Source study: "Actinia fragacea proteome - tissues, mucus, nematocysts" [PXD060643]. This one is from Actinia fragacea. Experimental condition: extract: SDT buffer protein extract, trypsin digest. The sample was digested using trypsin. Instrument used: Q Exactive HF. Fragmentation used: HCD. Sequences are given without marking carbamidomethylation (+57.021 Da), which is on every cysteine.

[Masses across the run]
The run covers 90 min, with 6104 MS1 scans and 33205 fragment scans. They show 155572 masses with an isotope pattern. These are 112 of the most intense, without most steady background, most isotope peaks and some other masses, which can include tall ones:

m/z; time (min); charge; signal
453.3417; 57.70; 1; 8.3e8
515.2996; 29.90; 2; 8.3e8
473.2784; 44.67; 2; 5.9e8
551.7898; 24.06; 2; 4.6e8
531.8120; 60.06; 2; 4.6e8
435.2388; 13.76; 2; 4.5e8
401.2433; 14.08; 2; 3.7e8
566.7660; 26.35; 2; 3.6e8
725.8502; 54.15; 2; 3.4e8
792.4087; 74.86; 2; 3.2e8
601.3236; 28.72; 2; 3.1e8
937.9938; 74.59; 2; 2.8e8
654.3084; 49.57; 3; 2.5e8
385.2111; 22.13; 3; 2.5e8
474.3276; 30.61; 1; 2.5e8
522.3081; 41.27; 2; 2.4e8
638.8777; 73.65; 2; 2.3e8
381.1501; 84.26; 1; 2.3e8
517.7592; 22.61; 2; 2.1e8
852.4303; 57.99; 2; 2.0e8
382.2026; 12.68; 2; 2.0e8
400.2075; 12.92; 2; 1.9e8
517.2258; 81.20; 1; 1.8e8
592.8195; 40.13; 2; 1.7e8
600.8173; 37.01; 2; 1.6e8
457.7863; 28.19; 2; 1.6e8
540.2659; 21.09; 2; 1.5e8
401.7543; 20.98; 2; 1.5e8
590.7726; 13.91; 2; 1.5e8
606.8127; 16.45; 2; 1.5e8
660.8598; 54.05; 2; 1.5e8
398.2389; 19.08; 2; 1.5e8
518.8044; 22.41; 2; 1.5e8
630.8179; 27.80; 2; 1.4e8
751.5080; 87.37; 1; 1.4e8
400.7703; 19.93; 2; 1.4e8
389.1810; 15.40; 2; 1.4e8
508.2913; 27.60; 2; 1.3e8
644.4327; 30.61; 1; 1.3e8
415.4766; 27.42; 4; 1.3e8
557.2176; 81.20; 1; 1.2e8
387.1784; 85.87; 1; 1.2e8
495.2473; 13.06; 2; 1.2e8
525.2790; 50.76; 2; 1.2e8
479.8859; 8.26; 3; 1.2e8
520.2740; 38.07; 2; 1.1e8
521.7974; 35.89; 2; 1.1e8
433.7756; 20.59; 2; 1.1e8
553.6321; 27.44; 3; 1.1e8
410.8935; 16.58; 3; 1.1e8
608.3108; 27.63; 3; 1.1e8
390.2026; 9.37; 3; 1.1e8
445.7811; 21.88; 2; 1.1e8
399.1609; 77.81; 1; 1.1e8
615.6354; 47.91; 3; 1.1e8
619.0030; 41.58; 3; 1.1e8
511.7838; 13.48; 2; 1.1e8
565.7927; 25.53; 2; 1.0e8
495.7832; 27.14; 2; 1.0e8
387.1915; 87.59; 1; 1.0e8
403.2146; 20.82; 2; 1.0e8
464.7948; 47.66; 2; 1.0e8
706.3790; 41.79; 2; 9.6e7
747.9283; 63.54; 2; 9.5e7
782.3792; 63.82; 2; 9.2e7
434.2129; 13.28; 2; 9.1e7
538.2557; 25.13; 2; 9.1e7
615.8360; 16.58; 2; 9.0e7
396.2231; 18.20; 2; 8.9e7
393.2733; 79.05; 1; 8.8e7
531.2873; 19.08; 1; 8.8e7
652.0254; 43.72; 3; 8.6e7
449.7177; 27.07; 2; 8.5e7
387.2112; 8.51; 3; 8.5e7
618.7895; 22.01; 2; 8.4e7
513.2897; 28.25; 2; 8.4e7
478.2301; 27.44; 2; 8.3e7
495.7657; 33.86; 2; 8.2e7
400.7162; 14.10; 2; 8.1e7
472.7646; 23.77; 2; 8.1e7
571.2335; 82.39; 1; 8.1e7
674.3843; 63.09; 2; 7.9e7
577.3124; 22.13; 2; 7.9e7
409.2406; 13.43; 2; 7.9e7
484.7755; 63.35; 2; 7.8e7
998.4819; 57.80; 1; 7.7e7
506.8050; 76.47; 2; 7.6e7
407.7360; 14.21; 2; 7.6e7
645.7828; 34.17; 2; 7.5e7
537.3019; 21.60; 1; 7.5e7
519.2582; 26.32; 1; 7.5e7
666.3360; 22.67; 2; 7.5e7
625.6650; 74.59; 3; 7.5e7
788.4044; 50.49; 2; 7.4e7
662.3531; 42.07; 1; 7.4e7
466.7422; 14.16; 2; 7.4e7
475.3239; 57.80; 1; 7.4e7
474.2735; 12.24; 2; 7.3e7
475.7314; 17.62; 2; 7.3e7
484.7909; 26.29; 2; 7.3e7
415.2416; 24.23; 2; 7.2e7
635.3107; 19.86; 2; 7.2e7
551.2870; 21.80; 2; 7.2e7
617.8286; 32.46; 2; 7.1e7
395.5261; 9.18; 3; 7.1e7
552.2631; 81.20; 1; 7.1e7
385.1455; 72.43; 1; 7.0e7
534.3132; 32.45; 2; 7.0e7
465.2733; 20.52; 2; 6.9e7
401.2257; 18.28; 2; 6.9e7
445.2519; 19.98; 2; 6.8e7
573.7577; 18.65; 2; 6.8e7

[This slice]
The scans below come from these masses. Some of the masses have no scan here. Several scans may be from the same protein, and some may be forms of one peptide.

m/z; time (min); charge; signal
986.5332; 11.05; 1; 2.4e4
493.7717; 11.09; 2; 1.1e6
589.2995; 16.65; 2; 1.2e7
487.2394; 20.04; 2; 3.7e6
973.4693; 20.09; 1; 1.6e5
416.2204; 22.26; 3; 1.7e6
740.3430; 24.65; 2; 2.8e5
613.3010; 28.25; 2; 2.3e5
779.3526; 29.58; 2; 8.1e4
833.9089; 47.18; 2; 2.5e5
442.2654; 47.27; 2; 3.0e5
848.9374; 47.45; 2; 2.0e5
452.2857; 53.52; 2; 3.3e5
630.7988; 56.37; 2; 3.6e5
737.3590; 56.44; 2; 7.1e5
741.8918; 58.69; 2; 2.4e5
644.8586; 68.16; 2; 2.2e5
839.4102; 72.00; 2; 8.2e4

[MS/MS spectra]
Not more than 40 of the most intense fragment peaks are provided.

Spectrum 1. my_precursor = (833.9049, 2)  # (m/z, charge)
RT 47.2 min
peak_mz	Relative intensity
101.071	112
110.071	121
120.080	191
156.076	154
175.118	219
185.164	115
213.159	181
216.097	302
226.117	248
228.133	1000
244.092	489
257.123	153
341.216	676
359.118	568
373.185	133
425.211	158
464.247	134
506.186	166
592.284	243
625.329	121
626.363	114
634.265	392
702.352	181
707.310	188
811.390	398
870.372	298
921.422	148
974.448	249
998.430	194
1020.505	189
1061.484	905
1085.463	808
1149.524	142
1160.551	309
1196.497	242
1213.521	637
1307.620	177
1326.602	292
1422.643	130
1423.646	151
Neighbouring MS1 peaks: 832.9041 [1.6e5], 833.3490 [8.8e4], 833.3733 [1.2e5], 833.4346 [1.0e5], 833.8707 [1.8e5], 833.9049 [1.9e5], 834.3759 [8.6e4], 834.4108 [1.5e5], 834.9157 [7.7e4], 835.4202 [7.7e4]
Candidates:
* LNLLQSQYDSCVAR (0.90)
Source protein: Nucleoprotein TPR-like isoform X1 (LOC116308293, A0A6P8J3F4, Actinia tenebrosa)
What each peak is: {"imm. Q": 101.071, "y1": 175.118, "int QS": 216.097, "b2": 228.133, "b3": 341.216, "y5": 592.284, "y6": 707.310, "y7": 870.372, "y8": 998.430, "y9": 1085.463, "y10-NH3": 1196.497, "y10": 1213.521, "y11": 1326.602}

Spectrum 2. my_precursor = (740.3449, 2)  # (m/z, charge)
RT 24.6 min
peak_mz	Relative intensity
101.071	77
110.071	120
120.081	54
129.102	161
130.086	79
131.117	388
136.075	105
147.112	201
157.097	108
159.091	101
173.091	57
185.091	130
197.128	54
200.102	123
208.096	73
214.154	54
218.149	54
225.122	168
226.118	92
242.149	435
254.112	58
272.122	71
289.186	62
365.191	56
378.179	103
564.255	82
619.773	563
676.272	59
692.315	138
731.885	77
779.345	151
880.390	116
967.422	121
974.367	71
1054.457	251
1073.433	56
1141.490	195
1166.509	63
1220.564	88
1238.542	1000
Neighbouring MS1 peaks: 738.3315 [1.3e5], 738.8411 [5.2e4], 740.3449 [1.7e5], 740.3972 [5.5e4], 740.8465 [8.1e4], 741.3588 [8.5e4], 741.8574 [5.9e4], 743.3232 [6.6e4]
Candidates:
* LQPSSSTSGAWCAK (0.99)
Source protein: Uncharacterized protein LOC116296722 (LOC116296722, A0A6P8HZ03, Actinia tenebrosa)
What each peak is: {"imm. Q": 101.071, "y1-H2O": 129.102, "y1-NH3": 130.086, "y1": 147.112, "int PS-CO": 157.097, "imm. W": 159.091, "int PS": 185.091, "a2": 214.154, "y2": 218.149, "b2-NH3": 225.122, "int QP": 226.118, "b2": 242.149, "int PSS-H2O": 254.112, "int PSS": 272.122, "y3": 378.179, "y4": 564.255, "y12++": 619.773, "y6": 692.315, "y7": 779.345, "y8": 880.390, "y9": 967.422, "y10": 1054.457, "y11": 1141.490, "y12": 1238.542}

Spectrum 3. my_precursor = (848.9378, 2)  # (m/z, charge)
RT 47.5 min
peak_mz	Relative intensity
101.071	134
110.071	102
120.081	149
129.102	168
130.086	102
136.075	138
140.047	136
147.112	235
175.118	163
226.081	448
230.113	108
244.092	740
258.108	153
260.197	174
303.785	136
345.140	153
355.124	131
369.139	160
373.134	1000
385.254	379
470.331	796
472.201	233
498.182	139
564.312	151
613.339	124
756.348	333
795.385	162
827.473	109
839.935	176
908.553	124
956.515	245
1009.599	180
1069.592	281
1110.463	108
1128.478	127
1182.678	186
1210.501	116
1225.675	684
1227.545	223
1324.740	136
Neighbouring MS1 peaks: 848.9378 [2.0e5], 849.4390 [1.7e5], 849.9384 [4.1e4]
Candidates:
* [Acetyl]-SNEVSETTTHVPLLK (0.99)
Source protein: Endothelin-converting enzyme 1-like (LOC116297527, A0A6P8I268, Actinia tenebrosa)
What each peak is: {"imm. H": 110.071, "y1-H2O": 129.102, "y1-NH3": 130.086, "y1": 147.112, "b2-H2O": 226.081, "b2": 244.092, "y2": 260.197, "a3": 345.140, "b3-H2O": 355.124, "b3": 373.134, "y4": 470.331, "b4": 472.201, "y11++": 613.339, "prec-H2O++": 839.935, "y8": 908.553, "y9": 1009.599, "b10-H2O": 1110.463, "b10": 1128.478, "y11": 1225.675, "b11": 1227.545, "y12": 1324.740}

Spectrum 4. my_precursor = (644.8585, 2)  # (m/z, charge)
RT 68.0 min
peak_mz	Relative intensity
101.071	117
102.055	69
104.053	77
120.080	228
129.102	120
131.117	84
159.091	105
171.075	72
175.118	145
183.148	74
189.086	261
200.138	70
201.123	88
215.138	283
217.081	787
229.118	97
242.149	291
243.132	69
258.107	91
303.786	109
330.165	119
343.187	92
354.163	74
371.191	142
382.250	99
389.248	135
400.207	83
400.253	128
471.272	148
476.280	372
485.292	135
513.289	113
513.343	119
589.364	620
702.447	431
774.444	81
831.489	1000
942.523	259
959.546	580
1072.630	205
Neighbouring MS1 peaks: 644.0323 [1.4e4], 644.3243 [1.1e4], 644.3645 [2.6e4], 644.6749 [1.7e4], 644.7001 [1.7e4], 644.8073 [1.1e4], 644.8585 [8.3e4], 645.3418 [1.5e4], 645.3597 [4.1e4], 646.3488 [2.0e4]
Candidates:
* SELQEILSTIR (0.99)
Source protein: Nucleoprotein TPR-like isoform X1 (LOC116308293, A0A6P8J3F4, Actinia tenebrosa)
What each peak is: {"imm. Q": 101.071, "imm. E": 102.055, "y1": 175.118, "a2": 189.086, "int LS": 201.123, "int TI": 215.138, "b2": 217.081, "int LQ": 242.149, "int EL": 243.132, "int QE": 258.107, "b3": 330.165, "int ELQ": 371.191, "y3": 389.248, "y8-H2O++": 471.272, "y4": 476.280, "y5": 589.364, "y6": 702.447, "y7": 831.489, "y8-NH3": 942.523, "y8": 959.546, "y9": 1072.630}

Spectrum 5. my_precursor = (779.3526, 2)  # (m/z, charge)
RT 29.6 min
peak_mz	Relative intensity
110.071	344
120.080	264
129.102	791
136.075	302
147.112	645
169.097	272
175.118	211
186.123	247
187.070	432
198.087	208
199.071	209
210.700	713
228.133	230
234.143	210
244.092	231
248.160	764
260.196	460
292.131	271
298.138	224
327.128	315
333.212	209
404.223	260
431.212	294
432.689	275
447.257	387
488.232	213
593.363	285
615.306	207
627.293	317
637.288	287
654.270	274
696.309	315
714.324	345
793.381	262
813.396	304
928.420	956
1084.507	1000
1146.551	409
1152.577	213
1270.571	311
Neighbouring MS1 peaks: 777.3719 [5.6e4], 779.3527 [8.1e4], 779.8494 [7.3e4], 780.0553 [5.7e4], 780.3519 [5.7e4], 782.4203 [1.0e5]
Candidates:
* EGTGEGVDVSSYETK (0.90)
Source protein: Nucleoprotein TPR-like isoform X1 (LOC116308293, A0A6P8J3F4, Actinia tenebrosa)
What each peak is: {"y1-H2O": 129.102, "imm. Y": 136.075, "y1": 147.112, "b2": 187.070, "int GEG": 244.092, "y2": 248.160, "b4-H2O": 327.128, "y5": 627.293, "y6-H2O": 696.309, "y6": 714.324, "y7": 813.396, "y8": 928.420, "y10": 1084.507, "y12": 1270.571}

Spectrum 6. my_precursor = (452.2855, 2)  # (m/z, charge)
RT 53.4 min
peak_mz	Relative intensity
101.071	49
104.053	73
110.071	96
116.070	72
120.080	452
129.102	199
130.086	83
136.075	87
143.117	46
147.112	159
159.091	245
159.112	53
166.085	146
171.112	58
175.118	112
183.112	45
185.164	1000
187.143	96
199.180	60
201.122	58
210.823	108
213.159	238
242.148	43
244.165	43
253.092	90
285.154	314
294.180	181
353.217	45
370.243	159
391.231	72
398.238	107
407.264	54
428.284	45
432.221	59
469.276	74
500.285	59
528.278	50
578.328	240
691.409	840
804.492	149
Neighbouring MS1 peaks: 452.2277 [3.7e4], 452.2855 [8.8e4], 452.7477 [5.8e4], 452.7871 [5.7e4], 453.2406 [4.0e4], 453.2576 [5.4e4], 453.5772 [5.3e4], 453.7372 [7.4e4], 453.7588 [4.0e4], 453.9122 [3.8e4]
Candidates:
* VILGNLFK (0.90)
Source protein: Alpha-mannosidase (LOC116299384, A0A6P8I7D4, Actinia tenebrosa)
What each peak is: {"imm. F": 120.080, "y1-H2O": 129.102, "y1-NH3": 130.086, "int LG-CO": 143.117, "y1": 147.112, "int LG": 171.112, "a2": 185.164, "b2": 213.159, "int LGN": 285.154, "y2": 294.180, "int ILGN": 398.238, "y3": 407.264, "int GNLF": 432.221, "y5": 578.328, "y6": 691.409, "y7": 804.492}

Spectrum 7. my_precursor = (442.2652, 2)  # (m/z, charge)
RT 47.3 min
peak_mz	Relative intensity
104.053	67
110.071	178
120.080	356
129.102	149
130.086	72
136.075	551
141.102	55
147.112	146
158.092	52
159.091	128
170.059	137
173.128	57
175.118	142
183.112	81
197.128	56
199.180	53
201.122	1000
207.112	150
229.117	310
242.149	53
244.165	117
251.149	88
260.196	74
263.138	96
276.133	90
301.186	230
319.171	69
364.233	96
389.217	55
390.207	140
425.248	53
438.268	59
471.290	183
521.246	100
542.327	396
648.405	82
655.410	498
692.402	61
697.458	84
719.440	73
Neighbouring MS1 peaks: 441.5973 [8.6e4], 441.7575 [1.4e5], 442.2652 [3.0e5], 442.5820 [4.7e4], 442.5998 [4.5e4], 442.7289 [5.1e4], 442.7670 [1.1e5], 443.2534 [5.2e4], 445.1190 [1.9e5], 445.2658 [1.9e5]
Candidates:
* DLLAGIGPK (0.99)
Source protein: Sodium/potassium/calcium exchanger 3-like (LOC116286356, A0A6P8H7I8, Actinia tenebrosa)
What each peak is: {"y1-H2O": 129.102, "y1-NH3": 130.086, "y1": 147.112, "a2": 201.122, "b2": 229.117, "int LAG": 242.149, "y2": 244.165, "y3": 301.186, "y5": 471.290, "y6": 542.327, "y7": 655.410}

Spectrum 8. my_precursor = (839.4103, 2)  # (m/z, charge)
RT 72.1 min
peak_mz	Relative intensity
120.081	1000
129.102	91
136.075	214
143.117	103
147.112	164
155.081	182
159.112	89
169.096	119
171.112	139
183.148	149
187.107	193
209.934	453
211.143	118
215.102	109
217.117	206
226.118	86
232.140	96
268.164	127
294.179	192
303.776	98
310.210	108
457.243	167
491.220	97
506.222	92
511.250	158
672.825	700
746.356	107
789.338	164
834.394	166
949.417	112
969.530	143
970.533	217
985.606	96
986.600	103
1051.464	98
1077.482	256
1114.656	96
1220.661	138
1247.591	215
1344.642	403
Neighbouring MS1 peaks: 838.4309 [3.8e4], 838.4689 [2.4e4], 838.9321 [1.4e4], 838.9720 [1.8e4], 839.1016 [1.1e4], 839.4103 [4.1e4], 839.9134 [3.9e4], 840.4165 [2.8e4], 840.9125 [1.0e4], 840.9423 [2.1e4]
Candidates:
* VSFPGIQDYDVYFK (0.99)
Source protein: L-serine deaminase (LOC116301684, A0A6P8IIX2, Actinia tenebrosa)
What each peak is: {"imm. F": 120.081, "y1-H2O": 129.102, "imm. Y": 136.075, "int GI-CO": 143.117, "y1": 147.112, "int PG": 155.081, "a2": 159.112, "b2-H2O": 169.096, "int GI": 171.112, "b2": 187.107, "int DV": 215.102, "int PGI": 268.164, "y2": 294.179, "y3": 457.243, "int PGIQD": 511.250, "y11++": 672.825, "y12++": 746.356, "y6": 834.394, "y7": 949.417, "y8": 1077.482, "y10": 1247.591, "y11": 1344.642}

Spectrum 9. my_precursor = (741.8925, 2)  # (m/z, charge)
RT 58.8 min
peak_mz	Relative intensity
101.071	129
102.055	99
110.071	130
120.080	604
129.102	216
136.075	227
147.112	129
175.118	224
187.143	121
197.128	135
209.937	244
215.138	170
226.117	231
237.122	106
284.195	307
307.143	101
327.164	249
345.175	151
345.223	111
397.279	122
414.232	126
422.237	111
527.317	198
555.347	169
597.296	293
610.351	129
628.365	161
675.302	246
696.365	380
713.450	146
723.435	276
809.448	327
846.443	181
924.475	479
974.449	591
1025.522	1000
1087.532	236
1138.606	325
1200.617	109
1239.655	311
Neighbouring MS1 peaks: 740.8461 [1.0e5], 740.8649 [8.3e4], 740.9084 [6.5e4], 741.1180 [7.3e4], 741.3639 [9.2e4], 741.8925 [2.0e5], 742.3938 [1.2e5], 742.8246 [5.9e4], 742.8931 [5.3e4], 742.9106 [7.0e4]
Candidates:
* GSVTLTDIVTASYR (0.99)
Source protein: L-serine deaminase (LOC116301684, A0A6P8IIX2, Actinia tenebrosa)
What each peak is: {"imm. Y": 136.075, "y1": 175.118, "int TL-CO": 187.143, "int TL-H2O": 197.128, "int TL": 215.138, "b3-H2O": 226.117, "b4-H2O": 327.164, "b4": 345.175, "y5": 597.296, "y6": 696.365, "y7": 809.448, "y8": 924.475, "y9": 1025.522, "y10": 1138.606, "y11": 1239.655}

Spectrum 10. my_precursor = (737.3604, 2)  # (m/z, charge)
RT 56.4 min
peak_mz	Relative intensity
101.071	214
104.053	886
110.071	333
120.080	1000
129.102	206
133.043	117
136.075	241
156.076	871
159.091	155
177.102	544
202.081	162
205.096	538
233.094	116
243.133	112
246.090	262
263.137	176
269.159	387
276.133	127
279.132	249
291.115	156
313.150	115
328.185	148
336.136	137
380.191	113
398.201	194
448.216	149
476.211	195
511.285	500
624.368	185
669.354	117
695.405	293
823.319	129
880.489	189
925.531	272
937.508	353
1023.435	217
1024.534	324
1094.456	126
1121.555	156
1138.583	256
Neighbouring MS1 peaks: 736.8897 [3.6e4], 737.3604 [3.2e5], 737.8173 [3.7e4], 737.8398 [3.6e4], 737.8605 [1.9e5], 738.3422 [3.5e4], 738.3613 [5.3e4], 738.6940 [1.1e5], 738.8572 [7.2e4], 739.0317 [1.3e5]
Candidates:
* GFMNSGGQAILEIH (0.99)
Source protein: DELTA-actitoxin-Aeq1c (LOC116288142, A0A6P8H2W4, Actinia tenebrosa)
What each peak is: {"imm. Q": 101.071, "imm. M": 104.053, "imm. H": 110.071, "imm. F": 120.080, "y1": 156.076, "a2": 177.102, "int NS": 202.081, "b2": 205.096, "int LE": 243.133, "int MN": 246.090, "y2": 269.159, "b3": 336.136, "y3-H2O": 380.191, "y3": 398.201, "y4": 511.285, "y5": 624.368, "y6": 695.405, "y8": 880.489, "y9": 937.508, "y10": 1024.534, "y11-NH3": 1121.555, "y11": 1138.583}

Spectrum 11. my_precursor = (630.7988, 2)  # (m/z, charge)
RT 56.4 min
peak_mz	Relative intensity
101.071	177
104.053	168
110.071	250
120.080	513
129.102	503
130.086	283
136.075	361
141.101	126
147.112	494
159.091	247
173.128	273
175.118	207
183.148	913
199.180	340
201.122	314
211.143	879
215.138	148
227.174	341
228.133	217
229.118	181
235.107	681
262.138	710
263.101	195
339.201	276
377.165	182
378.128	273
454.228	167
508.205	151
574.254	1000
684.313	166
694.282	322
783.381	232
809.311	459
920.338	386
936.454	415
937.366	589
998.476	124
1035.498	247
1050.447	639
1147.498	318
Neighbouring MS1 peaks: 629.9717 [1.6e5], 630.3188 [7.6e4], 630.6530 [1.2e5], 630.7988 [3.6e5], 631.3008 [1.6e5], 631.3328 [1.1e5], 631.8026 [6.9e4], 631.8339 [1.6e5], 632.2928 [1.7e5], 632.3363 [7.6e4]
Candidates:
* LPLQDWMDDK (0.99)
Source protein: Endothelin-converting enzyme 1-like (LOC116297527, A0A6P8I268, Actinia tenebrosa)
What each peak is: {"imm. Q": 101.071, "imm. M": 104.053, "y1-H2O": 129.102, "y1-NH3": 130.086, "y1": 147.112, "imm. W": 159.091, "a2": 183.148, "b2": 211.143, "y2": 262.138, "int PLQ": 339.201, "y3": 377.165, "int PLQD": 454.228, "y4": 508.205, "y9++": 574.254, "y5": 694.282, "y6": 809.311, "y7-NH3": 920.338, "y7": 937.366, "y8": 1050.447, "y9": 1147.498}

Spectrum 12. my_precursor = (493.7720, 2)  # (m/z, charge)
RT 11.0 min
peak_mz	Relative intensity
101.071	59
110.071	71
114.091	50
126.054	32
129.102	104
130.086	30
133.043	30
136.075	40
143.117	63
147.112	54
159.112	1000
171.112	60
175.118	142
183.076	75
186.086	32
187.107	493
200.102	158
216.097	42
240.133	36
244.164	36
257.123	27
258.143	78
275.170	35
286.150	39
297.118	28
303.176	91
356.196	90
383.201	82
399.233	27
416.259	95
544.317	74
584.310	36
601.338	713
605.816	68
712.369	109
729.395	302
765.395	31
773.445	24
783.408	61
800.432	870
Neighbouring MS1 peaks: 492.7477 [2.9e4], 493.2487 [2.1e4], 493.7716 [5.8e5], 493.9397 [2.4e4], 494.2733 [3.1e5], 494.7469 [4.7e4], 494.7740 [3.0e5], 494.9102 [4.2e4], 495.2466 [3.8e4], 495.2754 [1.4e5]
Candidates:
* SVAQGQIQR (0.99)
Source protein: Sodium/potassium/calcium exchanger 3-like (LOC116286356, A0A6P8H7I8, Actinia tenebrosa)
What each peak is: {"imm. Q": 101.071, "int VA-CO": 143.117, "a2": 159.112, "int VA": 171.112, "y1": 175.118, "int QG": 186.086, "b2": 187.107, "int AQ": 200.102, "b3-H2O": 240.133, "int AQG": 257.123, "b3": 258.143, "y2-NH3": 286.150, "y2": 303.176, "y3-NH3": 399.233, "y3": 416.259, "y4": 544.317, "y5-NH3": 584.310, "y5": 601.338, "y6-NH3": 712.369, "y6": 729.395, "y7-NH3": 783.408, "y7": 800.432}

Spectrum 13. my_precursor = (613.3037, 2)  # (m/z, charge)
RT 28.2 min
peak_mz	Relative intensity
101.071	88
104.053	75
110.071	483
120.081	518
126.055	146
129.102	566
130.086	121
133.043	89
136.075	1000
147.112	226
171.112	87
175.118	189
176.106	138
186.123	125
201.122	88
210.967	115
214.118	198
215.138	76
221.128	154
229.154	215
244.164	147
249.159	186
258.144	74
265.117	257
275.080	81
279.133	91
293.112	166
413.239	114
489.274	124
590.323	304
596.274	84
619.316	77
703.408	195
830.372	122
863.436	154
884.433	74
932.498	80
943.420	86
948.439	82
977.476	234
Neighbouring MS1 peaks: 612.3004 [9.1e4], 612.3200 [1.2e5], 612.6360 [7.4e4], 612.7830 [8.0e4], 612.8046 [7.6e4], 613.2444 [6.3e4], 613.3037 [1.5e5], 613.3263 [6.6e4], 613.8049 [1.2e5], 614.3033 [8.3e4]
Candidates:
* FTNCLTSVQR (0.99)
Source protein: Protein FAM92A-like (LOC116289680, A0A6P8H7T8, Actinia tenebrosa)
What each peak is: {"imm. Q": 101.071, "imm. F": 120.081, "imm. C(cam)": 133.043, "y1": 175.118, "a2": 221.128, "y4": 489.274, "y5": 590.323, "y6": 703.408, "y7": 863.436, "y8": 977.476}

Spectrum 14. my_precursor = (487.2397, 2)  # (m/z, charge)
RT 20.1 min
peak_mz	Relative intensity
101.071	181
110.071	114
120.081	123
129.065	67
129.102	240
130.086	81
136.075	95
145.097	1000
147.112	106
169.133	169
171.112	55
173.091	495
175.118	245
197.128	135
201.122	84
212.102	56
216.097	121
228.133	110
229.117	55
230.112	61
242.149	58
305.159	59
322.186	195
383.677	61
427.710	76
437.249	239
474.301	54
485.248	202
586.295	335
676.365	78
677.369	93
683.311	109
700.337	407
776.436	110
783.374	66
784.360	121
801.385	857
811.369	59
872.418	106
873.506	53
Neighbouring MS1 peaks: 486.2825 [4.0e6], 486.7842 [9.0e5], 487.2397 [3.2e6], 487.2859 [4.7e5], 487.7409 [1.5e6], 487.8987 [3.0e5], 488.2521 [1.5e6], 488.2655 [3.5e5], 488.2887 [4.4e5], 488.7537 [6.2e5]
Candidates:
* TATNTYFR (0.99)
Source protein: DELTA-actitoxin-Aeq1c (LOC116288142, A0A6P8H2W4, Actinia tenebrosa)
What each peak is: {"imm. F": 120.081, "imm. Y": 136.075, "a2": 145.097, "b2": 173.091, "y1": 175.118, "int TN": 216.097, "y2-NH3": 305.159, "y2": 322.186, "y7-H2O++": 427.710, "y3": 485.248, "y4": 586.295, "y5-NH3": 683.311, "y5": 700.337, "y6-H2O": 783.374, "y6-NH3": 784.360, "y6": 801.385, "y7": 872.418}

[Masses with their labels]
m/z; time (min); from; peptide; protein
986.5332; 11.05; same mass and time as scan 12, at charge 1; SVAQGQIQR; Sodium/potassium/calcium exchanger 3-like (A0A6P8H7I8)
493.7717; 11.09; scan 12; SVAQGQIQR; Sodium/potassium/calcium exchanger 3-like (A0A6P8H7I8)
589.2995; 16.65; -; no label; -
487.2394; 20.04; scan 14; TATNTYFR; DELTA-actitoxin-Aeq1c (A0A6P8H2W4)
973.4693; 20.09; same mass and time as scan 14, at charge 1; TATNTYFR; DELTA-actitoxin-Aeq1c (A0A6P8H2W4)
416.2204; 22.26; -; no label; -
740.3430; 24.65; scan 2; LQPSSSTSGAWCAK; Uncharacterized protein LOC116296722 (A0A6P8HZ03)
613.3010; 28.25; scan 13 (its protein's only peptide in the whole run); FTNCLTSVQR; Protein FAM92A-like (A0A6P8H7T8) (rests on one peptide)
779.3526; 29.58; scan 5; EGTGEGVDVSSYETK; Nucleoprotein TPR-like isoform X1 (A0A6P8J3F4)
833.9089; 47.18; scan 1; LNLLQSQYDSCVAR; Nucleoprotein TPR-like isoform X1 (A0A6P8J3F4)
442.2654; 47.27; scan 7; DLLAGIGPK; Sodium/potassium/calcium exchanger 3-like (A0A6P8H7I8)
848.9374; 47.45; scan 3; [Acetyl]-SNEVSETTTHVPLLK; Endothelin-converting enzyme 1-like (A0A6P8I268)
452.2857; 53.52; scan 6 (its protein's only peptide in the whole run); VILGNLFK; Alpha-mannosidase (A0A6P8I7D4) (rests on one peptide)
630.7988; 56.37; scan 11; LPLQDWMDDK; Endothelin-converting enzyme 1-like (A0A6P8I268)
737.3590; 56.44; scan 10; GFMNSGGQAILEIH; DELTA-actitoxin-Aeq1c (A0A6P8H2W4)
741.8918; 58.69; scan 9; GSVTLTDIVTASYR; L-serine deaminase (A0A6P8IIX2)
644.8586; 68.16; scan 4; SELQEILSTIR; Nucleoprotein TPR-like isoform X1 (A0A6P8J3F4)
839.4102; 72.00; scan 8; VSFPGIQDYDVYFK; L-serine deaminase (A0A6P8IIX2)

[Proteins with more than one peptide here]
- Scans 1, 4 and 5: 3 peptides of Nucleoprotein TPR-like isoform X1 (LOC116308293, A0A6P8J3F4, Actinia tenebrosa). These scans cover residues 89-99, 549-563 and 652-665 of its 1472 residues.
- Scans 3 and 11: 2 peptides of Endothelin-converting enzyme 1-like (LOC116297527, A0A6P8I268, Actinia tenebrosa). These scans cover residues 2-16 and 309-318 of its 456 residues.
- Scans 7 and 12: 2 peptides of Sodium/potassium/calcium exchanger 3-like (LOC116286356, A0A6P8H7I8, Actinia tenebrosa). These scans cover residues 241-249 and 381-389 of its 688 residues.
- Scans 8 and 9: 2 peptides of L-serine deaminase (LOC116301684, A0A6P8IIX2, Actinia tenebrosa). These scans cover residues 138-151 and 165-178 of its 549 residues.
- Scans 10 and 14: 2 peptides of DELTA-actitoxin-Aeq1c (LOC116288142, A0A6P8H2W4, Actinia tenebrosa). These scans cover residues 81-88 and 197-210 of its 214 residues.